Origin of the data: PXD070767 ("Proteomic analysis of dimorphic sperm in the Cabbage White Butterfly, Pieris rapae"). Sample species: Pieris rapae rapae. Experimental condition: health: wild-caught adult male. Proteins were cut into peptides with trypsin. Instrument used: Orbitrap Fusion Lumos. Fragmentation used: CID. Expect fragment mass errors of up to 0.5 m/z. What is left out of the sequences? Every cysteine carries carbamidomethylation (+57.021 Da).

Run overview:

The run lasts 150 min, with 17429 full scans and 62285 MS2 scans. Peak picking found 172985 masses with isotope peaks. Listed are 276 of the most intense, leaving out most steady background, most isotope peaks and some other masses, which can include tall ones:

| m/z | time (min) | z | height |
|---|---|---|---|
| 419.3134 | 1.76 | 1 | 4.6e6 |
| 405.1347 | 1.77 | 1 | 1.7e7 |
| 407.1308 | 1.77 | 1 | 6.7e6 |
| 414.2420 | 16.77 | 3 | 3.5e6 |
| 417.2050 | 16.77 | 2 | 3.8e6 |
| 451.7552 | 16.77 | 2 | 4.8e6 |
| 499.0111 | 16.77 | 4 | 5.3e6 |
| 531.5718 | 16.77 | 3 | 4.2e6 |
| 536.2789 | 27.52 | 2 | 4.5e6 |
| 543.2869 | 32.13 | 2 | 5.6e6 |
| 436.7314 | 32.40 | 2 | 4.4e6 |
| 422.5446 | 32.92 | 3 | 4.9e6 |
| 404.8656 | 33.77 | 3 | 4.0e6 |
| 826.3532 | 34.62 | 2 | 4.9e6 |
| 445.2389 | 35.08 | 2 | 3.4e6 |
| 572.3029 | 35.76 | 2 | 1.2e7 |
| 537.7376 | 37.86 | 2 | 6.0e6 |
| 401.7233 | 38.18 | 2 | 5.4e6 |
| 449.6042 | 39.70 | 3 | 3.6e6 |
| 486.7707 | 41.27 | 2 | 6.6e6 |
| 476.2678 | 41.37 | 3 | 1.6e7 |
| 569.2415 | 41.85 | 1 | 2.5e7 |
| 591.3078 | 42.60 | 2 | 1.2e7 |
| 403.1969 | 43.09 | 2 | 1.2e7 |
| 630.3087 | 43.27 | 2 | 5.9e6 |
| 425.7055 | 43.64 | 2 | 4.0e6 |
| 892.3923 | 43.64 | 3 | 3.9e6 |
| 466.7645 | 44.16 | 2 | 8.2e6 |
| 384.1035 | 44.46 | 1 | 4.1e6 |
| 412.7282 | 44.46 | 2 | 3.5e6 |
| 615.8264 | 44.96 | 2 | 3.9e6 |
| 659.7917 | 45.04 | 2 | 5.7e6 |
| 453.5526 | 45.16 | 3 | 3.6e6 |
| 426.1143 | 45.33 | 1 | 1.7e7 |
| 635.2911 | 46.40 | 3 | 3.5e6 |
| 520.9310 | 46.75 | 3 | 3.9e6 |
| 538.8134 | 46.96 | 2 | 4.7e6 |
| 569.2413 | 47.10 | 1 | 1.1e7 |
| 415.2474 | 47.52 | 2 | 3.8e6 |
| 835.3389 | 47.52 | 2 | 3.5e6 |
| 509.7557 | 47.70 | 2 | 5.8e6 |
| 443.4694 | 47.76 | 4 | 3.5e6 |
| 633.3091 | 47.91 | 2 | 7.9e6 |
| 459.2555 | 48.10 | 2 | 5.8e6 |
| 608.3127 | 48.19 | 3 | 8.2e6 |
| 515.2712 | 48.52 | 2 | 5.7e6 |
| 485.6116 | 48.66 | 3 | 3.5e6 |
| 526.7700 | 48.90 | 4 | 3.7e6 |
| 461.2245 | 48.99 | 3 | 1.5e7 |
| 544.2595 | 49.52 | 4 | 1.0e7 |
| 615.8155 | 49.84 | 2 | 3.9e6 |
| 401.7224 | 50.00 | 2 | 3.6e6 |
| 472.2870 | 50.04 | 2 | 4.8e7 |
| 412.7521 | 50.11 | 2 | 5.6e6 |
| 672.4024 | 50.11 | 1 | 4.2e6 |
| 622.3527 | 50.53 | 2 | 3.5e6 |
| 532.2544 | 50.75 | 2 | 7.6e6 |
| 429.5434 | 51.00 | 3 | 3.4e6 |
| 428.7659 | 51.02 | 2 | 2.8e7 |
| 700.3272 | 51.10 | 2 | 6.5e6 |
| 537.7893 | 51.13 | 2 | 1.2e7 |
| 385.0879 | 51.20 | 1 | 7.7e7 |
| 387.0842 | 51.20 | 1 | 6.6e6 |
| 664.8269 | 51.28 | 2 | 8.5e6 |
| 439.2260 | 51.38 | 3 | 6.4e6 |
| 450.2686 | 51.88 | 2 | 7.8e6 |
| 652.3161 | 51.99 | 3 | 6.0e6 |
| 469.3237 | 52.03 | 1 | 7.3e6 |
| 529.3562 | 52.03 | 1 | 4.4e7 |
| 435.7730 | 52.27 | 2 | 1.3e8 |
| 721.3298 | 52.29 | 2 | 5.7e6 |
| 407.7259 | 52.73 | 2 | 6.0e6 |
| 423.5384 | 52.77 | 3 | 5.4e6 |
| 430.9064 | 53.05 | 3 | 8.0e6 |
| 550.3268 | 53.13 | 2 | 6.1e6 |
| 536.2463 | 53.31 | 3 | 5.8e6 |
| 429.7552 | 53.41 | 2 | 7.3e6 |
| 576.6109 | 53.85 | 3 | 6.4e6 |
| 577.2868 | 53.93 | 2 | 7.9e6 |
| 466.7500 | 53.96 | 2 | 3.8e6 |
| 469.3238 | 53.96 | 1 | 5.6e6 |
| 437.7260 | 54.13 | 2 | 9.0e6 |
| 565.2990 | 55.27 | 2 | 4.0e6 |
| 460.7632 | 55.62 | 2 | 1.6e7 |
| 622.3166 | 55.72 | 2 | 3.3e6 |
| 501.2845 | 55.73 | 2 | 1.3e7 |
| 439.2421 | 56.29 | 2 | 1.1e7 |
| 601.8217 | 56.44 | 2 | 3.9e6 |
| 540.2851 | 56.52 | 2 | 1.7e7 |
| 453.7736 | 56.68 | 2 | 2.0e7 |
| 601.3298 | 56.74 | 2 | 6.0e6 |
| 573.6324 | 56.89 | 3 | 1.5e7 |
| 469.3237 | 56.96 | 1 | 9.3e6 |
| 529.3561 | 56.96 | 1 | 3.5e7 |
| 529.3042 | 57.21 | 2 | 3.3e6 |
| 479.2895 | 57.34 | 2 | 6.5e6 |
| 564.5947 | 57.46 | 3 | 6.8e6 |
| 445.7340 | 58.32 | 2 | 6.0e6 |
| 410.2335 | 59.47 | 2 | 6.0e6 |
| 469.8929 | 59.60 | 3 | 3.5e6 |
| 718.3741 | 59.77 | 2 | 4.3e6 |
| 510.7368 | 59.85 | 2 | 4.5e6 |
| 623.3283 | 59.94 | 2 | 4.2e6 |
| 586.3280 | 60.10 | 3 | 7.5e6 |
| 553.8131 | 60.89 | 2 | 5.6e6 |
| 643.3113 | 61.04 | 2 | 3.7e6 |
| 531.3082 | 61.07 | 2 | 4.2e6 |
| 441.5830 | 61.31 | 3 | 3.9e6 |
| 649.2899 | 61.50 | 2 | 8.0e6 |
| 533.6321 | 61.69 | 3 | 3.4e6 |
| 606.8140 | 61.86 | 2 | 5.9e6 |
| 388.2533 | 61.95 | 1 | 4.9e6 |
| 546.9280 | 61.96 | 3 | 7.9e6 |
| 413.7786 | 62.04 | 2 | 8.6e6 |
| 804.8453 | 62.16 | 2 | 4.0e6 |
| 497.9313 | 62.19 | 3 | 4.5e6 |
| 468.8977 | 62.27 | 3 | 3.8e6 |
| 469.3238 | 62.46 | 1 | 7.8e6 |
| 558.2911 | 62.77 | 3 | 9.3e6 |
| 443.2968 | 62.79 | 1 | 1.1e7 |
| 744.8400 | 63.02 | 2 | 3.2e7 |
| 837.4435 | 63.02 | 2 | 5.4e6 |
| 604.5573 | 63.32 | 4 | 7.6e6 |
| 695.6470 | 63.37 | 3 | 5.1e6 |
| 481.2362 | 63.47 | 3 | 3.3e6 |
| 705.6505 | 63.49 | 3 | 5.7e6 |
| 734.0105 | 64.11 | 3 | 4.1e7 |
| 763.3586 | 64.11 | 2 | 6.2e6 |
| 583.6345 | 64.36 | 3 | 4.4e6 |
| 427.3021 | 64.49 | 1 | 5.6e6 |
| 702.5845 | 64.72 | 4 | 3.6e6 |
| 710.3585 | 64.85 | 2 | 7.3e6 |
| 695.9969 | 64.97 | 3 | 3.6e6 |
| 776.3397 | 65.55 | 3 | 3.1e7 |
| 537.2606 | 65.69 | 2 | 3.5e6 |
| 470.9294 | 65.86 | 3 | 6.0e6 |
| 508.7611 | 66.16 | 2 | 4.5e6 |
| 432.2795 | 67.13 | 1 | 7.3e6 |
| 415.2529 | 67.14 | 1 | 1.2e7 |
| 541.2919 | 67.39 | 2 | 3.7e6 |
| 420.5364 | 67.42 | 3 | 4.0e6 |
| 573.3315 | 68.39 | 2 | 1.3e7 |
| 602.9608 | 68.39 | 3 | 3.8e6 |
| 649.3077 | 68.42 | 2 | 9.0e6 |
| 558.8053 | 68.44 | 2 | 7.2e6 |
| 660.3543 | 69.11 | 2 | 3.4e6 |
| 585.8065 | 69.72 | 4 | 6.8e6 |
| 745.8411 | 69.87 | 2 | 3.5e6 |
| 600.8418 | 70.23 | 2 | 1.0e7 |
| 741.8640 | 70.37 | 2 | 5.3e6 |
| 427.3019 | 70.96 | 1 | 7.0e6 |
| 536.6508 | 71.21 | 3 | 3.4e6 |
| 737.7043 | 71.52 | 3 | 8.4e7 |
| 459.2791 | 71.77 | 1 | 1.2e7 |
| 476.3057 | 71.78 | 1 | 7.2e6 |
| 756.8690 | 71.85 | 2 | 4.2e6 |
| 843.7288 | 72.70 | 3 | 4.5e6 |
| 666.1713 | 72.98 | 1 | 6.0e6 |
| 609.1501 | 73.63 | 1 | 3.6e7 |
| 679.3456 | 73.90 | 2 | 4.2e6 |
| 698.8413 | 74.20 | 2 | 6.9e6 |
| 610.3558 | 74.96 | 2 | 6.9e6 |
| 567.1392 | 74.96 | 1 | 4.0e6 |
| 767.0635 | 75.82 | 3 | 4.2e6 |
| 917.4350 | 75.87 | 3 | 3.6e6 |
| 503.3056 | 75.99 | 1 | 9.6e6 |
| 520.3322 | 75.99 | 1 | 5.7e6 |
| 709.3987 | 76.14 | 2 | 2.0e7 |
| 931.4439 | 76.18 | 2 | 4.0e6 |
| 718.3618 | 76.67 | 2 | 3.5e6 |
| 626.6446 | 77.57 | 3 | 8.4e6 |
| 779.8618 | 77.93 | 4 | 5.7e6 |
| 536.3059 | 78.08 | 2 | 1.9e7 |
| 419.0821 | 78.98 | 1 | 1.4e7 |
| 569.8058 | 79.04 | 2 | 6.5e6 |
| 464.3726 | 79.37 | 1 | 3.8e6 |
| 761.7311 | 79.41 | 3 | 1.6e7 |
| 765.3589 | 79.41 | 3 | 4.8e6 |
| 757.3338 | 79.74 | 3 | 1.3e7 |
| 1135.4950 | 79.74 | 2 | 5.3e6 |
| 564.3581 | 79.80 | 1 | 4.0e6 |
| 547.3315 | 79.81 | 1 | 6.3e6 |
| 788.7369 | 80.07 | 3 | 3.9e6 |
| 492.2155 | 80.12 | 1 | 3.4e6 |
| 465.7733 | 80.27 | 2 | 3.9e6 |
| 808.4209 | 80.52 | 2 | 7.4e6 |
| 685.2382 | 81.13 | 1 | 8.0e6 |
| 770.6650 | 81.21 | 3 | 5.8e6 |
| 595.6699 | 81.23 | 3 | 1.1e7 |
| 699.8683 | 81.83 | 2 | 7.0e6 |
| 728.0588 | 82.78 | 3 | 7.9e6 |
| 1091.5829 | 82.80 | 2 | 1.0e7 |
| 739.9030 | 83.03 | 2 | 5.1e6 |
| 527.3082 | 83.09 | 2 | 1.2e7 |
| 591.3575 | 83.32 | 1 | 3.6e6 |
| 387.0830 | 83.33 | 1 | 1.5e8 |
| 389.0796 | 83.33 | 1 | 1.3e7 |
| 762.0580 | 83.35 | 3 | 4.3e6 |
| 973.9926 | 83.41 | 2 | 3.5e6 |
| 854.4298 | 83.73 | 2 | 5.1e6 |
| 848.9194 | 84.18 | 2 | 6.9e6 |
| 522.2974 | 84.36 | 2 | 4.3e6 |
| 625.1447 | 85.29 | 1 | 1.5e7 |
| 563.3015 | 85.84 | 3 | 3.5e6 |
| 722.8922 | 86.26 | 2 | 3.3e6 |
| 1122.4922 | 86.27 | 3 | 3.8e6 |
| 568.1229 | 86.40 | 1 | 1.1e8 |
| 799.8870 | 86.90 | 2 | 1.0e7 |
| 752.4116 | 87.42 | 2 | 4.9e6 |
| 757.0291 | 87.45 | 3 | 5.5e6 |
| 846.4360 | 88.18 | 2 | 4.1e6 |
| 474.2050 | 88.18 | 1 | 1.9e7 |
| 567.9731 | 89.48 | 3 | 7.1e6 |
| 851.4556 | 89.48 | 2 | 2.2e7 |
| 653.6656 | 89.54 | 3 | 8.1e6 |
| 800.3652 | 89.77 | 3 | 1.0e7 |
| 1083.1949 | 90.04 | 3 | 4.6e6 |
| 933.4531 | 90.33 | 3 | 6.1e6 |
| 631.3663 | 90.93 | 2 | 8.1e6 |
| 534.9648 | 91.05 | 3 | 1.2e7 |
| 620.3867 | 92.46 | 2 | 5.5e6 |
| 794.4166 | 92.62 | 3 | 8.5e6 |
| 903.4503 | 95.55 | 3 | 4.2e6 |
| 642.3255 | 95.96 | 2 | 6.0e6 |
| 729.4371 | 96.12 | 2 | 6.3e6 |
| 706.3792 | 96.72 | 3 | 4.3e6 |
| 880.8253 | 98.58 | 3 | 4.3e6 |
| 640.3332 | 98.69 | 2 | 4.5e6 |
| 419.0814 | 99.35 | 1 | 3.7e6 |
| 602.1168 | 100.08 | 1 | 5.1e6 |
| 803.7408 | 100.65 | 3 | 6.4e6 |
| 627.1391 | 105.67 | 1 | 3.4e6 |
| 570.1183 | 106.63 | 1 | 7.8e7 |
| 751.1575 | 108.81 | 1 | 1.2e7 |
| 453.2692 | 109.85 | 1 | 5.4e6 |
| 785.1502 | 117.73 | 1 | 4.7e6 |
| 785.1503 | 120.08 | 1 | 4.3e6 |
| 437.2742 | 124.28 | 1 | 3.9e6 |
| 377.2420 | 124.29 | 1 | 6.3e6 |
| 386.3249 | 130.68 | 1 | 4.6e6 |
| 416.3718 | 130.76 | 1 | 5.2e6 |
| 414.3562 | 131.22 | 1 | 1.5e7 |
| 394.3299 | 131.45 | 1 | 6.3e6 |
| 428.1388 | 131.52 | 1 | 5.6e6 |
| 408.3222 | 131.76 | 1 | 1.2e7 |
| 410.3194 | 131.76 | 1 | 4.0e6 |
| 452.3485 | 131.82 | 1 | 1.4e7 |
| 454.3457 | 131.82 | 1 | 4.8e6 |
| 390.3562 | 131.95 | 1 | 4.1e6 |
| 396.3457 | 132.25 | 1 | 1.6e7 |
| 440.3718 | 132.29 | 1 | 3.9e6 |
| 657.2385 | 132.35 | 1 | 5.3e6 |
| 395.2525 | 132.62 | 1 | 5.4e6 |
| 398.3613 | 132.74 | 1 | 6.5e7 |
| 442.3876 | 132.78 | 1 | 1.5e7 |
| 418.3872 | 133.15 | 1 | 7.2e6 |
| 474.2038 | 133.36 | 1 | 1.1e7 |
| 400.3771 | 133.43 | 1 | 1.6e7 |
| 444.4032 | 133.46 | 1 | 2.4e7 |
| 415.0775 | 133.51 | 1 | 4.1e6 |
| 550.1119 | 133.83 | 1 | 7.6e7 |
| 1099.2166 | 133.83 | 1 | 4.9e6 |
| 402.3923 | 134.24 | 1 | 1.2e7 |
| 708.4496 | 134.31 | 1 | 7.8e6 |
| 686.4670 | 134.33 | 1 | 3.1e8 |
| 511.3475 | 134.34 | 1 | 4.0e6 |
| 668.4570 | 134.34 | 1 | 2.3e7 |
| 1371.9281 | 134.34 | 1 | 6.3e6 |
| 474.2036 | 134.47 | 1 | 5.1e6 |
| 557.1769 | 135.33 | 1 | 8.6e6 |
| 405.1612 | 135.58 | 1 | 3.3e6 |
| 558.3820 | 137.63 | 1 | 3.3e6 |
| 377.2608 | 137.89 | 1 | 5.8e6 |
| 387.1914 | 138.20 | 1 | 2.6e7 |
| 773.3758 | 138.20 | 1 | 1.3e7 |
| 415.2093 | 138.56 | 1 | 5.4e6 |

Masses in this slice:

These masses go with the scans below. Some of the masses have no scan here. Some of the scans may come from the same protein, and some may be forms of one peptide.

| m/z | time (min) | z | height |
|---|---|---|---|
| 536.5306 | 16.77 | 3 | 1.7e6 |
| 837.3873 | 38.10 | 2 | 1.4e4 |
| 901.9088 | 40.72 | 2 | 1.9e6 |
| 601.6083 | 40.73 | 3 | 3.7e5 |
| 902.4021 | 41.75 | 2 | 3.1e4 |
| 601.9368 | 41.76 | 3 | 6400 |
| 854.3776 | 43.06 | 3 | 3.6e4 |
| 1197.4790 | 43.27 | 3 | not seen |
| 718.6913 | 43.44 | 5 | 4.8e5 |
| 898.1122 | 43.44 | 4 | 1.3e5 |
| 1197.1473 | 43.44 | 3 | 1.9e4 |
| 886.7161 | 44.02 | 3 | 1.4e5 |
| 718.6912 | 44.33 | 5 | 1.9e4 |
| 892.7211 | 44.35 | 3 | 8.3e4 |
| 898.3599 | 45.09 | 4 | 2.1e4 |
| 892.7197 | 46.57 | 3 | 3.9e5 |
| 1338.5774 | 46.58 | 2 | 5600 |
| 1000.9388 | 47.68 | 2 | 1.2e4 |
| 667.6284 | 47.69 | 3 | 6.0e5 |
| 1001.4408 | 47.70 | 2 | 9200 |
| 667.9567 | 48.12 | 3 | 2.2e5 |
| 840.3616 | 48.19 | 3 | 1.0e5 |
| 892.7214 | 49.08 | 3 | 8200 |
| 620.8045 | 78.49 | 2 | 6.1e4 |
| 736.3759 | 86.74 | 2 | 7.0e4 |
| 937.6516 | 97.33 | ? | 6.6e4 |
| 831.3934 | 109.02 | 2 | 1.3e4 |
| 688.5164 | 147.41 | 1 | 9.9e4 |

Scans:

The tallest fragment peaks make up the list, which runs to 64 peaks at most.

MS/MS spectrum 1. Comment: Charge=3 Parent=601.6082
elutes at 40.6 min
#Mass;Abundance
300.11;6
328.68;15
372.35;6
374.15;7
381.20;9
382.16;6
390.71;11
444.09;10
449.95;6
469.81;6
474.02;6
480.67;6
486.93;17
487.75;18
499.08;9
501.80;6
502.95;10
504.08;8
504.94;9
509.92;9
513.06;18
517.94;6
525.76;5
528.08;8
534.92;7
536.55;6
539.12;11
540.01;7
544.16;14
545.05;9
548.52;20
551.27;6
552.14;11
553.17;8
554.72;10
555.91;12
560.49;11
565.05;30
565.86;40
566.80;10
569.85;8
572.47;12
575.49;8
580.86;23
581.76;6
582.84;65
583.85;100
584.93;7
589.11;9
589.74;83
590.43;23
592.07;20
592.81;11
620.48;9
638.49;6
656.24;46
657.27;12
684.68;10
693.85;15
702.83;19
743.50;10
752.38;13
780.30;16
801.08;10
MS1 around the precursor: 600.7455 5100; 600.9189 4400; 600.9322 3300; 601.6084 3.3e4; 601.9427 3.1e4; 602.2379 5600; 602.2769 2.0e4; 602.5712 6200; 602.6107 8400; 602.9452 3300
Peak assignments:
m/z 656.24: y(7)
m/z 580.86: y(13)²⁺
m/z 702.83: y(15)²⁺
m/z 752.38: y(16)²⁺
m/z 657.27: y(7)+i
m/z 743.50: y(8) or y(16)-H2O²⁺
m/z 381.20: b(4)-H2O
m/z 528.08: b(5)
m/z 374.15: y(4)
m/z 300.11: b(3)
m/z 372.35: y(8)²⁺
Likeliest peptide: EAVVEDDSAGSSPNAAAGR, probable

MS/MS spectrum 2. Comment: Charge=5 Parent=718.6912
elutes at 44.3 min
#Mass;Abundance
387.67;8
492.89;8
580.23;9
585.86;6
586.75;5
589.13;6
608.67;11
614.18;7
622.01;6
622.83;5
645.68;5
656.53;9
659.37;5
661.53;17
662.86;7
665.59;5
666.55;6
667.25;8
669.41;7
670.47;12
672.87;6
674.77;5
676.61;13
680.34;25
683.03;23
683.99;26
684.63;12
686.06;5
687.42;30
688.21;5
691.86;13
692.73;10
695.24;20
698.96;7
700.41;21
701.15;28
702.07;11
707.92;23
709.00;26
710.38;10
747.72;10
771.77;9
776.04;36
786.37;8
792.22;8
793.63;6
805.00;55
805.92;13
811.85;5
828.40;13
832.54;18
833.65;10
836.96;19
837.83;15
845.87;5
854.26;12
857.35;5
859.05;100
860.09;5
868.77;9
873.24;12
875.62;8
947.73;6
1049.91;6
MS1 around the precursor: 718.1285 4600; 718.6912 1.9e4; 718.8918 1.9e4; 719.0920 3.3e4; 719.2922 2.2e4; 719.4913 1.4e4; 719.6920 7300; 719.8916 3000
Peak assignments:
m/z 792.22: b(22)³⁺
Likeliest peptide: TGSEDGCCGHGEADREGASYYNGPGGYVHGTESR, probable

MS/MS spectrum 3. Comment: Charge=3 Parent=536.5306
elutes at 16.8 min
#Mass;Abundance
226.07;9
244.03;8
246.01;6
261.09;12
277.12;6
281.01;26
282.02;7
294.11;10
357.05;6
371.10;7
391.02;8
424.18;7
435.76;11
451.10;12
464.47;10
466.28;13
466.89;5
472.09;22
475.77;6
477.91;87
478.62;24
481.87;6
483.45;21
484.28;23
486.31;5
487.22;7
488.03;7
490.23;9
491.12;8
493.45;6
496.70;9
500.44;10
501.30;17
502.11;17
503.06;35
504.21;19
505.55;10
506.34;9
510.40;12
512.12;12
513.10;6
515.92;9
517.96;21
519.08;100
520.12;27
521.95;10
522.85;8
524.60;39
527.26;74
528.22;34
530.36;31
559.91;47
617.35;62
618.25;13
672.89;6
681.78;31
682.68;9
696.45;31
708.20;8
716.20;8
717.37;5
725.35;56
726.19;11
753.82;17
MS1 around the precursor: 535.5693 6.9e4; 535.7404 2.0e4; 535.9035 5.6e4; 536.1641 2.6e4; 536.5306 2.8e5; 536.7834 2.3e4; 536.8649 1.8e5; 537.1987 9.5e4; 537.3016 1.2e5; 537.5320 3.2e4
Peak assignments:
m/z 617.35: y(11)²⁺
m/z 725.35: y(13)²⁺
m/z 559.91: y(10)²⁺ or b(11)²⁺
m/z 503.06: y(14)³⁺
m/z 681.78: y(12)²⁺
m/z 472.09: b(5)-H2O or y(4)-H2O
m/z 753.82: y(14)²⁺
m/z 451.10: y(8)²⁺
m/z 490.23: y(4) or b(5)
m/z 371.10: y(7)²⁺
m/z 246.01: b(3)
m/z 357.05: b(4)-H2O
Likeliest peptide: TGSEDGCCGHGEADR, secure

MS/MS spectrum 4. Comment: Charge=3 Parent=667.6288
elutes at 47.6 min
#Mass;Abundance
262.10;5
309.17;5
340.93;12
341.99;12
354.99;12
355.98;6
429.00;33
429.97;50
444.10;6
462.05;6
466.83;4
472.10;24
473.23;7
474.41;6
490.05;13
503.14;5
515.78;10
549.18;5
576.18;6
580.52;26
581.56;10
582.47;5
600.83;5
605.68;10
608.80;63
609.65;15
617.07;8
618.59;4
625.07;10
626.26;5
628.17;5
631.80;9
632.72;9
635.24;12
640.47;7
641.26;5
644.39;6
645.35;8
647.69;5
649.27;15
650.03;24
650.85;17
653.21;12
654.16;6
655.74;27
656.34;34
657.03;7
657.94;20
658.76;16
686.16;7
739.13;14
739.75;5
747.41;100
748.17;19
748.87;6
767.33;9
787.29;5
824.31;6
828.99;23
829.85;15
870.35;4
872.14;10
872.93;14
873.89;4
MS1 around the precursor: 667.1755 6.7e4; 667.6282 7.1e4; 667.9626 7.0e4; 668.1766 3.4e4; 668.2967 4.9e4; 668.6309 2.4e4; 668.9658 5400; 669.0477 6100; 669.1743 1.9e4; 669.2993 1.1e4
Peak assignments:
m/z 747.41: y(14)²⁺
m/z 608.80: y(12)²⁺ or b(12)²⁺
m/z 580.52: y(11)²⁺
m/z 828.99: y(15)²⁺
m/z 649.27: b(13)-H2O²⁺
m/z 354.99: y(10)³⁺
m/z 653.21: b(6)-H2O
m/z 767.33: b(7)-H2O or y(7)-H2O
m/z 654.16: b(6)-H2O+i
m/z 824.31: b(8)-H2O
m/z 549.18: y(5)
m/z 262.10: y(2)
m/z 870.35: b(17)²⁺
Likeliest peptide: EGASYYNGPGGYVHGTESR, secure

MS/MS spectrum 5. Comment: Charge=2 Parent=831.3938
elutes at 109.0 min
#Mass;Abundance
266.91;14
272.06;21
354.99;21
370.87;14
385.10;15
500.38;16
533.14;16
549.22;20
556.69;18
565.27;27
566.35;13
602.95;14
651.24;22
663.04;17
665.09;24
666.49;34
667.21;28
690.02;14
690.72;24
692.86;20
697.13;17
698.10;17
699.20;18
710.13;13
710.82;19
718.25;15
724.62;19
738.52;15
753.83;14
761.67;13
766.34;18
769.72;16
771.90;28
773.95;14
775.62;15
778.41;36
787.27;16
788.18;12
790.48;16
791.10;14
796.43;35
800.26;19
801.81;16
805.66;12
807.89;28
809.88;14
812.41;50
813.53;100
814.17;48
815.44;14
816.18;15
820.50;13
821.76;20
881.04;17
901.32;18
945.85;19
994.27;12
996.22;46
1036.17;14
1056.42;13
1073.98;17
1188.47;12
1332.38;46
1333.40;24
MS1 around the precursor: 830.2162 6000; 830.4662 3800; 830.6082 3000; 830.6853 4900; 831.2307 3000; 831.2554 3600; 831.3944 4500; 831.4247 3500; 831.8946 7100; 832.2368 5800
Peak assignments:
m/z 1332.38: y(10)
m/z 778.41: y(6)
m/z 666.49: y(10)²⁺
m/z 1333.40: y(10)+i
m/z 272.06: y(2)
m/z 663.04: y(5)
m/z 500.38: y(4)
m/z 385.10: y(3)
Likeliest peptide: (ac)-SISPYFFDYDLPR, probable

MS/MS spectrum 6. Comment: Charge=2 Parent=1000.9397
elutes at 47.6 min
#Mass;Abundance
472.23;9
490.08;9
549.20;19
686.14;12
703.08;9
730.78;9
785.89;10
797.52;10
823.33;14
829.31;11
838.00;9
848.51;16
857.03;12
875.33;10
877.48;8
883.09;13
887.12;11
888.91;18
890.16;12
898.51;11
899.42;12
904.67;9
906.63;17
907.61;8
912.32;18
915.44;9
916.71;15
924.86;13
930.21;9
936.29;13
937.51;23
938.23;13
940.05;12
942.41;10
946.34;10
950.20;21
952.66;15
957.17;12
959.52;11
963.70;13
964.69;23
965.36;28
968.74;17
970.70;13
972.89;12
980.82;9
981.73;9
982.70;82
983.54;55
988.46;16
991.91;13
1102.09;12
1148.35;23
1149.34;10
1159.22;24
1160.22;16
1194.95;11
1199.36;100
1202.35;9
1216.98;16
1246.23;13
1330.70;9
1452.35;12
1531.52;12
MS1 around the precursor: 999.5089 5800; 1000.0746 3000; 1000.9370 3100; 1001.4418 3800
Peak assignments:
m/z 1330.70: y(13)
Likeliest peptide: EGASYYNGPGGYVHGTESR, probable

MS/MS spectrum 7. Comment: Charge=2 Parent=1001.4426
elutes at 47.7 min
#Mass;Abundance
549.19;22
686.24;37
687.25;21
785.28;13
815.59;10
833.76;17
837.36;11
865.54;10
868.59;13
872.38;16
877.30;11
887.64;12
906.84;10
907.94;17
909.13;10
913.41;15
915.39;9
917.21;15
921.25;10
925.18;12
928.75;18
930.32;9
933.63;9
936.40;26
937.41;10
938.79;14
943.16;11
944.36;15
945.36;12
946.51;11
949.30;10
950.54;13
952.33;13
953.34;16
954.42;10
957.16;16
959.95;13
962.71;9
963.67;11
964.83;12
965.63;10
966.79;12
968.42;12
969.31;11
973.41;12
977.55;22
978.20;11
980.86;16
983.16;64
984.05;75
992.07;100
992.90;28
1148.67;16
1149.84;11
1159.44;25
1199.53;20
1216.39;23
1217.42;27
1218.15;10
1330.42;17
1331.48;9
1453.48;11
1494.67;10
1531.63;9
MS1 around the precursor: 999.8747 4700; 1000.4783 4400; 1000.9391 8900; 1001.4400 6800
Peak assignments:
m/z 992.07: precursor-H2O²⁺
m/z 686.24: y(6)
m/z 936.40: y(18)²⁺
m/z 1159.44: y(11)
m/z 1216.39: b(12) or y(12)
m/z 549.19: y(5)
m/z 687.25: y(6)+i
m/z 1330.42: y(13)
m/z 907.94: y(17)²⁺
m/z 872.38: y(16)²⁺
m/z 785.28: y(7) or b(7)
m/z 921.25: b(9)-H2O
m/z 930.32: y(8)-H2O
m/z 1331.48: y(13)+i
Likeliest peptide: EGASYYNGPGGYVHGTESR with an M+1 precursor, secure

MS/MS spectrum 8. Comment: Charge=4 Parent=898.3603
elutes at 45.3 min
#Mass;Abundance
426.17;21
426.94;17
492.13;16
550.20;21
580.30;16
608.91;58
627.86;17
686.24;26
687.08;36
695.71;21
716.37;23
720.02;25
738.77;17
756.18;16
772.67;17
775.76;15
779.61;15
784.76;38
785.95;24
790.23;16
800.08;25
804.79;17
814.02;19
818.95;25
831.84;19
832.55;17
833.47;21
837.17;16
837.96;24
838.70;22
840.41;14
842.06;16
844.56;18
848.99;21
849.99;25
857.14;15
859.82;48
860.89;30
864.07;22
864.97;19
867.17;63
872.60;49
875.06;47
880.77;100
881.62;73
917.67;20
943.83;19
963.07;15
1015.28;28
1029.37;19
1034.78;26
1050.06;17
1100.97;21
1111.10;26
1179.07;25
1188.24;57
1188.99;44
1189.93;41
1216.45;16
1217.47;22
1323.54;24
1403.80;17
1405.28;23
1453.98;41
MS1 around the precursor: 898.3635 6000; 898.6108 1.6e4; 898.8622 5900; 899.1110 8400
Peak assignments:
m/z 867.17: b(8)
m/z 608.91: y(12)²⁺
m/z 1188.24: b(22)²⁺
m/z 859.82: b(16)²⁺
m/z 686.24: y(6)
m/z 1179.07: b(22)-H2O²⁺
m/z 1403.80: b(27)²⁺
m/z 492.13: y(4)
m/z 1216.45: y(12) or b(23)²⁺
m/z 580.30: y(11)²⁺
Likeliest peptide: TGSEDGCCGHGEADREGASYYN(deam)GPGGYVHGTESR, favoured

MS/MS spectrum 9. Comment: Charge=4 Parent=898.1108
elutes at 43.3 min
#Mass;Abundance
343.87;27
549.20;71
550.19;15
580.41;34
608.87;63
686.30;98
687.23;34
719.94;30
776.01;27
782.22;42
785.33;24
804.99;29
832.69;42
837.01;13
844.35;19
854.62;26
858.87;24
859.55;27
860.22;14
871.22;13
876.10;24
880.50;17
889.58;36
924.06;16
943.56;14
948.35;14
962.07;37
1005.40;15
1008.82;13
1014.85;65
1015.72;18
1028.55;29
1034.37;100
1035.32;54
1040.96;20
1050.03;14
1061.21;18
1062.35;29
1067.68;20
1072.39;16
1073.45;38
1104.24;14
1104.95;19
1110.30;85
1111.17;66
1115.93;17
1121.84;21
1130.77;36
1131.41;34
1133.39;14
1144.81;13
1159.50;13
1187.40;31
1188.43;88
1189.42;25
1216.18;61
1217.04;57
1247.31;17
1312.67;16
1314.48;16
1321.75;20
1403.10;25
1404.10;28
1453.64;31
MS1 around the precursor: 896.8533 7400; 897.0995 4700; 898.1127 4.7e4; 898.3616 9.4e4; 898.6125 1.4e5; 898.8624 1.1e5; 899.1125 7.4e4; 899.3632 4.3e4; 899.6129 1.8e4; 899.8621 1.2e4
Peak assignments:
m/z 1034.37: y(29)³⁺
m/z 686.30: y(6)
m/z 1110.30: b(32)³⁺
m/z 549.20: y(5)
m/z 608.87: y(12)²⁺
m/z 1216.18: b(23)²⁺
m/z 962.07: y(27)³⁺
m/z 889.58: y(25)³⁺
m/z 1130.77: b(21)²⁺
m/z 580.41: y(11)²⁺
m/z 687.23: y(6)+i
m/z 1187.40: b(22)²⁺
m/z 719.94: y(20)³⁺
m/z 1062.35: y(10)
m/z 343.87: y(6)²⁺
m/z 1403.10: b(27)²⁺
m/z 785.33: y(7)
m/z 1321.75: b(26)²⁺
m/z 1061.21: b(10)
m/z 1247.31: b(12)
m/z 1312.67: b(26)-H2O²⁺ or y(13)-H2O
m/z 924.06: b(18)²⁺ or b(9)
m/z 550.19: y(5)+i
m/z 1005.40: y(9)
m/z 948.35: y(8)
m/z 1159.50: y(11)
m/z 1144.81: y(32)³⁺
Likeliest peptide: TGSEDGCCGHGEADREGASYYNGPGGYVHGTESR, secure

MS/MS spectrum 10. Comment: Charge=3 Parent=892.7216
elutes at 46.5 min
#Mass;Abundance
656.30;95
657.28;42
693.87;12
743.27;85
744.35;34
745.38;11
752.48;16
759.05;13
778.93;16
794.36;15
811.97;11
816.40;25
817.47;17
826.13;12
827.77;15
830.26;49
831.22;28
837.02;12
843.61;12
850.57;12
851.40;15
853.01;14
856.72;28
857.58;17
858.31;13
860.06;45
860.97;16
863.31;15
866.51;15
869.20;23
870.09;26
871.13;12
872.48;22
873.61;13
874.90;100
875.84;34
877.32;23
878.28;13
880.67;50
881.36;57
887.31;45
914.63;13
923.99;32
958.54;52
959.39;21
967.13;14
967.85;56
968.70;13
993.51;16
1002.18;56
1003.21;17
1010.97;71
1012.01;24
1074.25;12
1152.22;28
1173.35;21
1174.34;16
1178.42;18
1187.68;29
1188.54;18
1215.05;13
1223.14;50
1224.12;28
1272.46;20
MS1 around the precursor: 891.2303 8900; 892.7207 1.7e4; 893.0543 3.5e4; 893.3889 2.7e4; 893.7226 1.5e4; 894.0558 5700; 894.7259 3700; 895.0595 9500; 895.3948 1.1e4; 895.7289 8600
Peak assignments:
m/z 656.30: y(7)
m/z 743.27: y(8)
m/z 1010.97: b(20)²⁺
m/z 967.85: b(19)²⁺
m/z 958.54: y(11) or b(19)-H2O²⁺
m/z 1223.14: b(25)²⁺
m/z 830.26: y(9)
m/z 887.31: y(10)
m/z 860.06: b(16)²⁺
m/z 657.28: y(7)+i
m/z 744.35: y(8)+i
m/z 923.99: b(18)²⁺
m/z 831.22: y(9)+i
m/z 816.40: b(15)²⁺
m/z 1173.35: b(11)
m/z 1272.46: b(12)
m/z 752.48: y(16)²⁺
m/z 1174.34: b(11)+i
m/z 1074.25: b(10)
Likeliest peptide: N(deam)GEDAEEKEAVVEDDSAGSSPNAAAGR, outside chance

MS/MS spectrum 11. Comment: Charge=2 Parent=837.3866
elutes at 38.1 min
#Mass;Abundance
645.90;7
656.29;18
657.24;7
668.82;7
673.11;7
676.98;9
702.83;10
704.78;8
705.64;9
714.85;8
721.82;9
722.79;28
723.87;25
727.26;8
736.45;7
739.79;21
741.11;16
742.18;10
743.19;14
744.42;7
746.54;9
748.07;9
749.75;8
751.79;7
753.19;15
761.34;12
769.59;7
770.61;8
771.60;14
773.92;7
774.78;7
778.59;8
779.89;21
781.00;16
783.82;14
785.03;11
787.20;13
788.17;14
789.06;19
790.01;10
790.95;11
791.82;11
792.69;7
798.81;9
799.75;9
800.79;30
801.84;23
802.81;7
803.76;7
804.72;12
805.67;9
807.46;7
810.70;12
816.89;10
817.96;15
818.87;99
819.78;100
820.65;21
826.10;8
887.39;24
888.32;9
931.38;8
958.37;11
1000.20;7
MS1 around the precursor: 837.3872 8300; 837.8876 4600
Peak assignments:
m/z 887.39: y(10)
m/z 656.29: y(7)
m/z 787.20: b(8)
m/z 958.37: y(11)
m/z 888.32: y(10)+i
m/z 931.38: b(10)
m/z 657.24: y(7)+i
Likeliest peptide: AVVEDDSAGSSPNAAAGR, favoured

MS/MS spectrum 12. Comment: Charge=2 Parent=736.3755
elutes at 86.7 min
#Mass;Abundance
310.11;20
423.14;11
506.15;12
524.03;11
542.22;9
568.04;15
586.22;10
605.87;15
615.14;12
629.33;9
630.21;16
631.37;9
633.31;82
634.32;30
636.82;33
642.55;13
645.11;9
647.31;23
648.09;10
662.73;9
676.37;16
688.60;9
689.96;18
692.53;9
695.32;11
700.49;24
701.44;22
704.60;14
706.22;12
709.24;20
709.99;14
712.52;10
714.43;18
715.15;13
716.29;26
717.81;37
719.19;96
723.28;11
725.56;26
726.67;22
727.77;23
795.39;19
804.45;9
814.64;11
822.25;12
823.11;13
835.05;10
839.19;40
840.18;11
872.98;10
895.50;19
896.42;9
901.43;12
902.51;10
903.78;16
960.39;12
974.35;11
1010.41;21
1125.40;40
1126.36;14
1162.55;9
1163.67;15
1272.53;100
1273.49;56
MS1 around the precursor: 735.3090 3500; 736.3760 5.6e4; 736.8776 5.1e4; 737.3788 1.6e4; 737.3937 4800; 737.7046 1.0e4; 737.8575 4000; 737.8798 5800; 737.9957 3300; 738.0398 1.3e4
Peak assignments:
m/z 1272.53: y(10)
m/z 633.31: y(5)
m/z 1273.49: y(10)+i
m/z 839.19: b(7)
m/z 1125.40: y(9)
m/z 636.82: y(10)²⁺
m/z 634.32: y(5)+i
m/z 1010.41: y(8)
m/z 310.11: y(2)
m/z 895.50: y(7)
m/z 1126.36: y(9)+i
m/z 822.25: b(7)-NH3
m/z 423.14: y(3)
m/z 840.18: b(7)+i
m/z 1162.55: b(10)
m/z 896.42: y(7)+i
Likeliest peptide: AQFDDYVPLLYK, secure

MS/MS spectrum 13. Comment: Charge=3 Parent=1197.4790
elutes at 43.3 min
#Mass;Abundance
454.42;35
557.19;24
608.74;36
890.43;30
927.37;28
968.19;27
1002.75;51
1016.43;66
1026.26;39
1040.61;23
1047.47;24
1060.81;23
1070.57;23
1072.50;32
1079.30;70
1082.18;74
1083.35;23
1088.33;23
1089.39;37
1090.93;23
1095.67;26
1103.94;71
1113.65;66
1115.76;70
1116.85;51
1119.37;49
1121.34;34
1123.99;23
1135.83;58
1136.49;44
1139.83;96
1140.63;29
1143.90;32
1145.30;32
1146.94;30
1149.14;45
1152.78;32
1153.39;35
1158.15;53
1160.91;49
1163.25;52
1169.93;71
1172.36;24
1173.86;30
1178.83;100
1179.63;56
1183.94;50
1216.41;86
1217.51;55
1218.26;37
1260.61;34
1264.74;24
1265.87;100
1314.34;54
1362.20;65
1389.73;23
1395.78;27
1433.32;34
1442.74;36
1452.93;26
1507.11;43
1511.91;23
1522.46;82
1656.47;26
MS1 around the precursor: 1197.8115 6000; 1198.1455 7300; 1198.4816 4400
Peak assignments:
m/z 1265.87: y(24)²⁺
m/z 1216.41: b(23)²⁺ or y(12)
m/z 1522.46: y(28)²⁺
m/z 1079.30: y(20)²⁺
m/z 1442.74: y(27)²⁺
m/z 1433.32: b(14)
m/z 1452.93: b(28)²⁺
m/z 1172.36: y(22)²⁺
m/z 1264.74: b(24)²⁺
m/z 1070.57: y(20)-H2O²⁺
Likeliest peptide: TGSEDGCCGHGEADREGASYYN(deam)GPGGYVHGTESR, favoured

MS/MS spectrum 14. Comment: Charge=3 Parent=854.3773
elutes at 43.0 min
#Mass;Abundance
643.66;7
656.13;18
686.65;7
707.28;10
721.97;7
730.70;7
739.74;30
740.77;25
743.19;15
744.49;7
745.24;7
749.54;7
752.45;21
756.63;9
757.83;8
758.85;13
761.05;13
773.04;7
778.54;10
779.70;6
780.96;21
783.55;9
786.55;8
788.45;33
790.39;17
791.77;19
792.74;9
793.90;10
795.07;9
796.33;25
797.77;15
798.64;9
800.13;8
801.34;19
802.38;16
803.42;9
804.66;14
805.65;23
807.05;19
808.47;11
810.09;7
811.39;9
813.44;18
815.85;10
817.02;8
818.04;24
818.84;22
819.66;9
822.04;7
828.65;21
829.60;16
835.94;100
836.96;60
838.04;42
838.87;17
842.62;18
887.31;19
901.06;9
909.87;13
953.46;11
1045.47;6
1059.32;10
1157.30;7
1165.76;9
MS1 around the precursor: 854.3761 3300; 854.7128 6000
Peak assignments:
m/z 752.45: y(16)²⁺
m/z 887.31: y(10)
m/z 909.87: b(18)²⁺
m/z 758.85: b(14)²⁺
m/z 953.46: b(19)²⁺
m/z 1165.76: b(24)²⁺
m/z 1045.47: y(12)
Likeliest peptide: GEDAEEKEAVVEDDSAGSSPNAAAGR, favoured

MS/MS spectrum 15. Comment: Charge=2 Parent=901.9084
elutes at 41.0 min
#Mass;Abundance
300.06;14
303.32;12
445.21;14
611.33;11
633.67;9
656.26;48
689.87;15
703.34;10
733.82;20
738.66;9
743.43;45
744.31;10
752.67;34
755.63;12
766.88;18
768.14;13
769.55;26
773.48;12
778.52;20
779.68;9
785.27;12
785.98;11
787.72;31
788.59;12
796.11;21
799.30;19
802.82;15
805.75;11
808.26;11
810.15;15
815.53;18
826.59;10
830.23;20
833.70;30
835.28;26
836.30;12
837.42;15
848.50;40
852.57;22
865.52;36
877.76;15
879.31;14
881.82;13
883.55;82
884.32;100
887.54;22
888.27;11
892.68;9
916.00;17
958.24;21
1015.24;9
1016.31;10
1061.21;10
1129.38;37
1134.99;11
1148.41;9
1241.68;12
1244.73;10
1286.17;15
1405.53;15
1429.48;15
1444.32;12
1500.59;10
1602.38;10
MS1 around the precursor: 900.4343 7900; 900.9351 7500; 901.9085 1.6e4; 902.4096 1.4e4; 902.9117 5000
The same neutral mass as scan 1, in a different charge state and at about the same time. The peaks in common include that scan's b(3), y(7) and y(16)²⁺.
Peak assignments:
m/z 656.26: y(7)
m/z 743.43: y(8)
m/z 1129.38: b(12)-H2O
m/z 752.67: y(16)²⁺
m/z 887.54: y(10)
m/z 958.24: y(11)
m/z 830.23: y(9)
m/z 1429.48: b(15)
m/z 837.42: y(18)²⁺
m/z 300.06: b(3)
m/z 445.21: y(5)
m/z 744.31: y(8)+i
m/z 1500.59: b(16)
m/z 1602.38: y(17)
m/z 892.68: precursor-H2O²⁺
Likeliest peptide: EAVVEDDSAGSSPNAAAGR, secure

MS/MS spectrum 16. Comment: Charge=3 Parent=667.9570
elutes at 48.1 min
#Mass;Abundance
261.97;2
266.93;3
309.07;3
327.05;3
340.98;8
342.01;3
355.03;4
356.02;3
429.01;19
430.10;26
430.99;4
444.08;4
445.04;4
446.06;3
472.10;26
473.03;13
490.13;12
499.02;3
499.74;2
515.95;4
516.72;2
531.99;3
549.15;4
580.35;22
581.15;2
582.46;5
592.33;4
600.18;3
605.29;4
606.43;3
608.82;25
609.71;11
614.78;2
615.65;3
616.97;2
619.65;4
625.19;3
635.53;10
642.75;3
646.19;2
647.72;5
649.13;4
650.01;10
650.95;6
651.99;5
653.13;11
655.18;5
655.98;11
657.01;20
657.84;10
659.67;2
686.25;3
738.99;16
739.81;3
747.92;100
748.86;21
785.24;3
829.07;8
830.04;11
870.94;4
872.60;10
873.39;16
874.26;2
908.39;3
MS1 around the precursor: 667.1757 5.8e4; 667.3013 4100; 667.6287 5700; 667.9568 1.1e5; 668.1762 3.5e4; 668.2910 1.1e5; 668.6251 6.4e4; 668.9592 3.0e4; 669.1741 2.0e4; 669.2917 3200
Against scan 9, the neutral mass is about 1587.56 Da lighter. The peaks in common include that scan's y(5), y(6), y(11)²⁺ and y(12)²⁺.
Peak assignments:
m/z 747.92: y(14)²⁺
m/z 608.82: y(12)²⁺
m/z 580.35: y(11)²⁺
m/z 738.99: y(14)-H2O²⁺
m/z 490.13: b(5)-H2O or b(10)-H2O²⁺
m/z 653.13: b(6)-H2O
m/z 650.01: b(13)-H2O²⁺
m/z 549.15: y(5)
m/z 686.25: y(6)
Likeliest peptide: EGASYYN(deam)GPGGYVHGTESR, secure

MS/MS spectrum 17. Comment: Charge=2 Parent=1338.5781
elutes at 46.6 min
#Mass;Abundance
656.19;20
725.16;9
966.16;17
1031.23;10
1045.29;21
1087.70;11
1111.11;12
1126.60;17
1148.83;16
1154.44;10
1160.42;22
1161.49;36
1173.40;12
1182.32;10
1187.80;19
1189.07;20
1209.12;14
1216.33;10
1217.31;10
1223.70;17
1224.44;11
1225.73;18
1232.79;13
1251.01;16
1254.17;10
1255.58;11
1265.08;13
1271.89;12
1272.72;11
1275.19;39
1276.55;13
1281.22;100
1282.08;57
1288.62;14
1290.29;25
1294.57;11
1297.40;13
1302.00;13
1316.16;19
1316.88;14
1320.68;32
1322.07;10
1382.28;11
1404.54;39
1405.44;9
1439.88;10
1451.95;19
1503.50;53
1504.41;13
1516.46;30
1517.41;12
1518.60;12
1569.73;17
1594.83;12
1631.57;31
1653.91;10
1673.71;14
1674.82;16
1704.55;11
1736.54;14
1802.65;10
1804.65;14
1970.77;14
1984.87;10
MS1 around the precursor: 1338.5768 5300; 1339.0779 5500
Peak assignments:
m/z 1281.22: y(26)²⁺
m/z 1503.50: y(16)
m/z 1404.54: y(15)
m/z 1631.57: b(15)
m/z 1516.46: b(14)
m/z 1160.42: y(13)
m/z 1045.29: y(12)
m/z 656.19: y(7)
m/z 1674.82: y(18)+i
m/z 1673.71: y(18)
m/z 1504.41: y(16)+i
m/z 1517.41: b(14)+i
m/z 1173.40: b(11)
m/z 1802.65: y(19)
m/z 1405.44: y(15)+i
Likeliest peptide: N(deam)GEDAEEKEAVVEDDSAGSSPNAAAGR, probable

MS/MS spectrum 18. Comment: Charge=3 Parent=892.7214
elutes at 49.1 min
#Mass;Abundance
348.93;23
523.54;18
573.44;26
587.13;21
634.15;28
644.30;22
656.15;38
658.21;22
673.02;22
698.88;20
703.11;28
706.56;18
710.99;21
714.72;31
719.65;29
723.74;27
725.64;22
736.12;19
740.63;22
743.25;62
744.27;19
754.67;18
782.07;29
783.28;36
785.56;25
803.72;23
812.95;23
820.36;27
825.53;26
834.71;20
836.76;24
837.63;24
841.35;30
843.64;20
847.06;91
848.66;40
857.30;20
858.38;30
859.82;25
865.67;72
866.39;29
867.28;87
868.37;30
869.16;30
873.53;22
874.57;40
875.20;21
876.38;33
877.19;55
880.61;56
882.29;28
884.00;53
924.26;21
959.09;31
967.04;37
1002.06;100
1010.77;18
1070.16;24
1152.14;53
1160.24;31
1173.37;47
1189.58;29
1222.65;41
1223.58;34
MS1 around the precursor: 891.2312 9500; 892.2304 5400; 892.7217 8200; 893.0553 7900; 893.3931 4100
Same neutral mass as scan 17, in a different charge state, but 3 min later. Recurring here: that scan's b(11), y(7) and y(13).
Peak assignments:
m/z 743.25: y(8)
m/z 1152.14: b(23)²⁺
m/z 1173.37: b(11)
m/z 656.15: y(7)
m/z 1160.24: y(13)
m/z 703.11: y(15)²⁺
m/z 859.82: b(16)²⁺
m/z 837.63: y(18)²⁺
m/z 924.26: b(18)²⁺
m/z 587.13: b(11)²⁺
m/z 857.30: b(8)-NH3
m/z 744.27: y(8)+i
m/z 1010.77: b(20)²⁺
Likeliest peptide: N(deam)GEDAEEKEAVVEDDSAGSSPNAAAGR, favoured

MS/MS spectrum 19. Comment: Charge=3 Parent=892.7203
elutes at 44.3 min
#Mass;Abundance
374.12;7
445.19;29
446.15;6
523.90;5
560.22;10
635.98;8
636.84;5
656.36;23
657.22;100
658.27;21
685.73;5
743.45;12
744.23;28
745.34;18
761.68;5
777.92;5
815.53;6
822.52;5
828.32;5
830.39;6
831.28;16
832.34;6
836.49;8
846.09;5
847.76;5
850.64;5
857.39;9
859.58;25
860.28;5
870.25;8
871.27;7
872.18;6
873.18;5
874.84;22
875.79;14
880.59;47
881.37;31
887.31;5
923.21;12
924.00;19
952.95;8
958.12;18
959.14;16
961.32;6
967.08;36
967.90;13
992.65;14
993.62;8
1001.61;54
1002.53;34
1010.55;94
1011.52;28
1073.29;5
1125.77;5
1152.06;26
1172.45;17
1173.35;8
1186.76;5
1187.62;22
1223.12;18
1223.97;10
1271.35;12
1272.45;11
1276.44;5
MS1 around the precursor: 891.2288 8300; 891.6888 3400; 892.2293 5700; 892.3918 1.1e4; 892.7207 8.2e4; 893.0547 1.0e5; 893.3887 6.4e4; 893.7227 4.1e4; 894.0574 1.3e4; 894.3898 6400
Peak assignments:
m/z 657.22: y(7)
m/z 1010.55: b(20)²⁺
m/z 1001.61: b(20)-H2O²⁺
m/z 967.08: b(19)²⁺
m/z 445.19: y(5)
m/z 744.23: y(8)
m/z 1152.06: b(23)²⁺
m/z 859.58: b(16)²⁺
m/z 1187.62: b(24)²⁺
m/z 658.27: y(7)+i
m/z 1223.12: b(25)²⁺
m/z 1172.45: b(11)
m/z 831.28: y(9)
m/z 923.21: b(18)²⁺
m/z 560.22: y(6)
m/z 870.25: y(10)-H2O
m/z 1173.35: b(11)+i
m/z 374.12: y(4)
m/z 832.34: y(9)+i
m/z 446.15: y(5)+i
m/z 1073.29: b(10)
m/z 523.90: y(12)²⁺
m/z 1276.44: y(14)
Likeliest peptide: NGEDAEEKEAVVEDDSAGSSPN(deam)AAAGR, probable

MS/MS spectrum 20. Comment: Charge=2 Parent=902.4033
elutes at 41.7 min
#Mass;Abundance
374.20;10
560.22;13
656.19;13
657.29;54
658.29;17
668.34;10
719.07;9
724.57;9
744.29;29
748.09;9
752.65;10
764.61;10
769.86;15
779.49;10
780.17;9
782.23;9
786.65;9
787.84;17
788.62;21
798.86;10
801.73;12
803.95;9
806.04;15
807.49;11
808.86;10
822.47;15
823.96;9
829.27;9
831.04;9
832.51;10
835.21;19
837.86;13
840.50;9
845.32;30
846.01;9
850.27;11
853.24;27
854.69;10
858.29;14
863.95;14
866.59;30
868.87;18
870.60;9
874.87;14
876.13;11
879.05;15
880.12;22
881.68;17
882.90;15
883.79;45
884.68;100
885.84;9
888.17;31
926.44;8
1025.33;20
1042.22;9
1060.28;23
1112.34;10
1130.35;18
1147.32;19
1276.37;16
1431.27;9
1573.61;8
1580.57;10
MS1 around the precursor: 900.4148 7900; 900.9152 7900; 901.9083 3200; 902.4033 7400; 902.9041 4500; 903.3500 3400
Against scan 19, the neutral mass is about 872.35 Da lighter. Shared peaks include that scan's y(4), y(6), y(7), y(8) and y(14).
Peak assignments:
m/z 657.29: y(7)
m/z 888.17: y(10)
m/z 845.32: b(8)
m/z 744.29: y(8)
m/z 1060.28: b(11)
m/z 1147.32: b(12)
m/z 658.29: y(7)+i
m/z 1276.37: y(14)
m/z 560.22: y(6)
m/z 837.86: y(18)²⁺
m/z 752.65: y(16)²⁺
m/z 374.20: y(4)
m/z 1042.22: b(11)-H2O
Likeliest peptide: EAVVEDDSAGSSPN(deam)AAAGR, probable

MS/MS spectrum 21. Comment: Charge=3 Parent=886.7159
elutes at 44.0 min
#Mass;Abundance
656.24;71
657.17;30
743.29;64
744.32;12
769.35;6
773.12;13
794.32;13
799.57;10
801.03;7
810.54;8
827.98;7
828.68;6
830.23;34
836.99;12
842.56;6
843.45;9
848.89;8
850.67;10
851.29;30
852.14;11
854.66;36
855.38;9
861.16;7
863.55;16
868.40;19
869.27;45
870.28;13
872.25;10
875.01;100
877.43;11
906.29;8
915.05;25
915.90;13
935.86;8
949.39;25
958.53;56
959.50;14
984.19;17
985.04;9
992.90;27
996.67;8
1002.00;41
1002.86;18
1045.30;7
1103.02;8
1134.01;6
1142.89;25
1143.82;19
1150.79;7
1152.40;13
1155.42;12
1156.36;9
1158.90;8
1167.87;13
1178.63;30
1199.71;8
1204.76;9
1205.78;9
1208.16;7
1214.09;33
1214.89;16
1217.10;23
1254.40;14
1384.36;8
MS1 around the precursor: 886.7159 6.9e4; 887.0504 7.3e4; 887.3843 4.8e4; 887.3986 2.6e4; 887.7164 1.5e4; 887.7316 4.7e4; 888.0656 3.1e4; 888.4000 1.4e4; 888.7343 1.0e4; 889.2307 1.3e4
Peak assignments:
m/z 656.24: y(7)
m/z 743.29: y(8)
m/z 958.53: b(19)²⁺ or y(11)
m/z 1002.00: b(20)²⁺
m/z 854.66: y(26)³⁺
m/z 830.23: y(9)
m/z 1214.09: b(25)²⁺
m/z 851.29: b(16)²⁺
m/z 657.17: y(7)+i
m/z 1178.63: b(24)²⁺
m/z 992.90: b(20)-H2O²⁺
m/z 1142.89: b(23)²⁺
m/z 915.05: b(18)²⁺
m/z 949.39: b(19)-H2O²⁺
m/z 1254.40: b(12)
m/z 744.32: y(8)+i
m/z 1155.42: b(11)
m/z 877.43: b(17)-H2O²⁺
m/z 1156.36: b(11)+i
m/z 1045.30: y(12)
m/z 1134.01: b(23)-H2O²⁺
Likeliest peptide: N(-nh3)GEDAEEKEAVVEDDSAGSSPNAAAGR, outside chance

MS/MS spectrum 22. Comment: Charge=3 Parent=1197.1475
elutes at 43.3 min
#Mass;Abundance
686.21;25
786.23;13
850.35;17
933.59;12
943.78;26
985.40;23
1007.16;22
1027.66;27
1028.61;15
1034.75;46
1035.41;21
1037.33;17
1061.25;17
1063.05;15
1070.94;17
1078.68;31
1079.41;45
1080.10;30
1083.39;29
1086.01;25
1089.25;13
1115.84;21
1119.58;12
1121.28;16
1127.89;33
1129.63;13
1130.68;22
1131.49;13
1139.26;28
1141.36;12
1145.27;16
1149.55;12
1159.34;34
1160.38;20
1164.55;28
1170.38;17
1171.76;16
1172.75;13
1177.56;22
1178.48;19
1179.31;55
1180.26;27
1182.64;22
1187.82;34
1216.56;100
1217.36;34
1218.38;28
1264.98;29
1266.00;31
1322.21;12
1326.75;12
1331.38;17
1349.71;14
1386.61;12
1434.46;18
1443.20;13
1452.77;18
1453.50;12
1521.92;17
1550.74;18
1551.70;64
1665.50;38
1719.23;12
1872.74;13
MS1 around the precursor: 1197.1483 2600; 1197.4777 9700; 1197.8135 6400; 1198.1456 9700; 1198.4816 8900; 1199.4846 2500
The same neutral mass as scan 9, in a different charge state and at about the same time. Recurring here: that scan's b(10), b(21)²⁺, b(22)²⁺, y(6) and y(11).
Peak assignments:
m/z 1216.56: y(12)
m/z 1079.41: y(20)²⁺
m/z 1187.82: b(22)²⁺
m/z 1159.34: y(11)
m/z 1139.26: b(33)³⁺
m/z 686.21: y(6)
m/z 1130.68: b(21)²⁺
m/z 1160.38: y(11)+i
m/z 1550.74: y(29)²⁺
m/z 1452.77: b(28)²⁺
m/z 1061.25: b(10)
m/z 1521.92: y(28)²⁺
m/z 1121.28: b(21)-H2O²⁺
m/z 1141.36: y(11)-H2O
Likeliest peptide: TGSEDGCCGHGEADREGASYYNGPGGYVHGTESR, probable

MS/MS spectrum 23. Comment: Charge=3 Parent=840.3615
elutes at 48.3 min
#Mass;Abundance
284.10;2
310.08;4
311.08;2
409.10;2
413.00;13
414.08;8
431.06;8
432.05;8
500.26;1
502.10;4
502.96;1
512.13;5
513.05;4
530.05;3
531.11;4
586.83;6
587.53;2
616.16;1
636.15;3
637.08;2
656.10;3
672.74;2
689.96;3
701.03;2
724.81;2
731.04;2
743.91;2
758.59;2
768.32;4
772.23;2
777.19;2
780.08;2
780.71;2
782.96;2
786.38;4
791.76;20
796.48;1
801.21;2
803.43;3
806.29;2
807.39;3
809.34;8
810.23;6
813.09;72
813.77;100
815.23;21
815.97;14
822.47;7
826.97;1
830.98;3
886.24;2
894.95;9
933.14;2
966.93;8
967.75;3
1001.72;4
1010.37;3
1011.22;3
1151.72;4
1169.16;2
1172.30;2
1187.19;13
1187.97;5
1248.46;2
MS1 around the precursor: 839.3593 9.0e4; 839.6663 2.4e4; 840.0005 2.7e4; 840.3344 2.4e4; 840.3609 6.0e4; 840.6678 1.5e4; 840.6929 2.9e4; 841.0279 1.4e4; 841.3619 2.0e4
Relative to scan 19, the neutral mass is about 157.08 Da lighter. The peaks in common include that scan's b(19)²⁺, b(20)²⁺, b(23)²⁺ and b(24)²⁺.
Peak assignments:
m/z 815.97: b(15)²⁺
m/z 1187.19: b(24)²⁺
m/z 894.95: b(17)²⁺
m/z 966.93: b(19)²⁺
m/z 586.83: b(11)²⁺
m/z 1151.72: b(23)²⁺
m/z 1010.37: b(20)²⁺
m/z 284.10: b(3)-NH3
m/z 1248.46: y(14)
Likeliest peptide: NGEDAEEKEAVVEDDSAGSSPNAAAG, probable

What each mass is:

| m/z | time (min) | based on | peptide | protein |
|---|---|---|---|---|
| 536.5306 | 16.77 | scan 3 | TGSEDGCCGHGEADR | Uncharacterized protein (A0A220K8J2) |
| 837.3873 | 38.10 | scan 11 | AVVEDDSAGSSPNAAAGR (uncertain) | Uncharacterized protein (A0A220K8J2), if the peptide is right |
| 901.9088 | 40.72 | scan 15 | EAVVEDDSAGSSPNAAAGR | Uncharacterized protein (A0A220K8J2) |
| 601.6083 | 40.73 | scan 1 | EAVVEDDSAGSSPNAAAGR | Uncharacterized protein (A0A220K8J2) |
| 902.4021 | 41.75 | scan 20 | EAVVEDDSAGSSPN(deam)AAAGR | Uncharacterized protein (A0A220K8J2) |
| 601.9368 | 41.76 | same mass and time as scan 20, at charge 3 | EAVVEDDSAGSSPN(deam)AAAGR | Uncharacterized protein (A0A220K8J2) |
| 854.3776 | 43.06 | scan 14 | GEDAEEKEAVVEDDSAGSSPNAAAGR (uncertain) | Uncharacterized protein (A0A220K8J2), if the peptide is right |
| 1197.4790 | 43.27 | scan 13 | TGSEDGCCGHGEADREGASYYN(deam)GPGGYVHGTESR (uncertain) | Uncharacterized protein (A0A220K8J2), if the peptide is right |
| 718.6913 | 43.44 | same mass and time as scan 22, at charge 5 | TGSEDGCCGHGEADREGASYYNGPGGYVHGTESR | Uncharacterized protein (A0A220K8J2) |
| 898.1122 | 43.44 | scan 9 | TGSEDGCCGHGEADREGASYYNGPGGYVHGTESR | Uncharacterized protein (A0A220K8J2) |
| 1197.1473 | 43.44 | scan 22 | TGSEDGCCGHGEADREGASYYNGPGGYVHGTESR | Uncharacterized protein (A0A220K8J2) |
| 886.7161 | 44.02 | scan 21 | N(-nh3)GEDAEEKEAVVEDDSAGSSPNAAAGR (only a guess) | Uncharacterized protein (A0A220K8J2), if the peptide is right |
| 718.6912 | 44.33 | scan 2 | TGSEDGCCGHGEADREGASYYNGPGGYVHGTESR | Uncharacterized protein (A0A220K8J2) |
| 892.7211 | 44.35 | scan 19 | NGEDAEEKEAVVEDDSAGSSPN(deam)AAAGR | Uncharacterized protein (A0A220K8J2) |
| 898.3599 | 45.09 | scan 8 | TGSEDGCCGHGEADREGASYYN(deam)GPGGYVHGTESR (uncertain) | Uncharacterized protein (A0A220K8J2), if the peptide is right |
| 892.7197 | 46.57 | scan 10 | N(deam)GEDAEEKEAVVEDDSAGSSPNAAAGR (only a guess) | Uncharacterized protein (A0A220K8J2), if the peptide is right |
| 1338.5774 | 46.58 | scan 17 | N(deam)GEDAEEKEAVVEDDSAGSSPNAAAGR | Uncharacterized protein (A0A220K8J2) |
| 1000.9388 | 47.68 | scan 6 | EGASYYNGPGGYVHGTESR | Uncharacterized protein (A0A220K8J2) |
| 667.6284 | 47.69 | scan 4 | EGASYYNGPGGYVHGTESR | Uncharacterized protein (A0A220K8J2) |
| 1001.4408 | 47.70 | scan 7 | EGASYYNGPGGYVHGTESR with an M+1 precursor | Uncharacterized protein (A0A220K8J2) |
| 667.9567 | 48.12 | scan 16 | EGASYYN(deam)GPGGYVHGTESR | Uncharacterized protein (A0A220K8J2) |
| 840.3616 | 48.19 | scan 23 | NGEDAEEKEAVVEDDSAGSSPNAAAG | Uncharacterized protein (A0A220K8J2) |
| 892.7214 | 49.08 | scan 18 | N(deam)GEDAEEKEAVVEDDSAGSSPNAAAGR (uncertain) | Uncharacterized protein (A0A220K8J2), if the peptide is right |
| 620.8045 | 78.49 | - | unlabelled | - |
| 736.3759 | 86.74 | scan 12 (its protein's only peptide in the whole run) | AQFDDYVPLLYK | Phosphatidylethanolamine-binding protein (A0A9P0TFY2) (rests on one peptide) |
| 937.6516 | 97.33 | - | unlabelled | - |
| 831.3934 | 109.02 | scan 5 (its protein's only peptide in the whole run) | (ac)-SISPYFFDYDLPR | SHSP domain-containing protein (A0A9P0TPX9) (rests on one peptide) |
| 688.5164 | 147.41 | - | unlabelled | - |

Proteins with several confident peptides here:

- Scans 1, 2, 3, 4, 6, 7, 9, 15, 16, 17, 19, 20, 22 and 23: 6 peptides of Uncharacterized protein (A0A220K8J2, Pieris rapae). These scans cover residues 138-198 of its 219 residues. Scans 8, 10, 11, 13, 14, 18 and 21 may belong here too.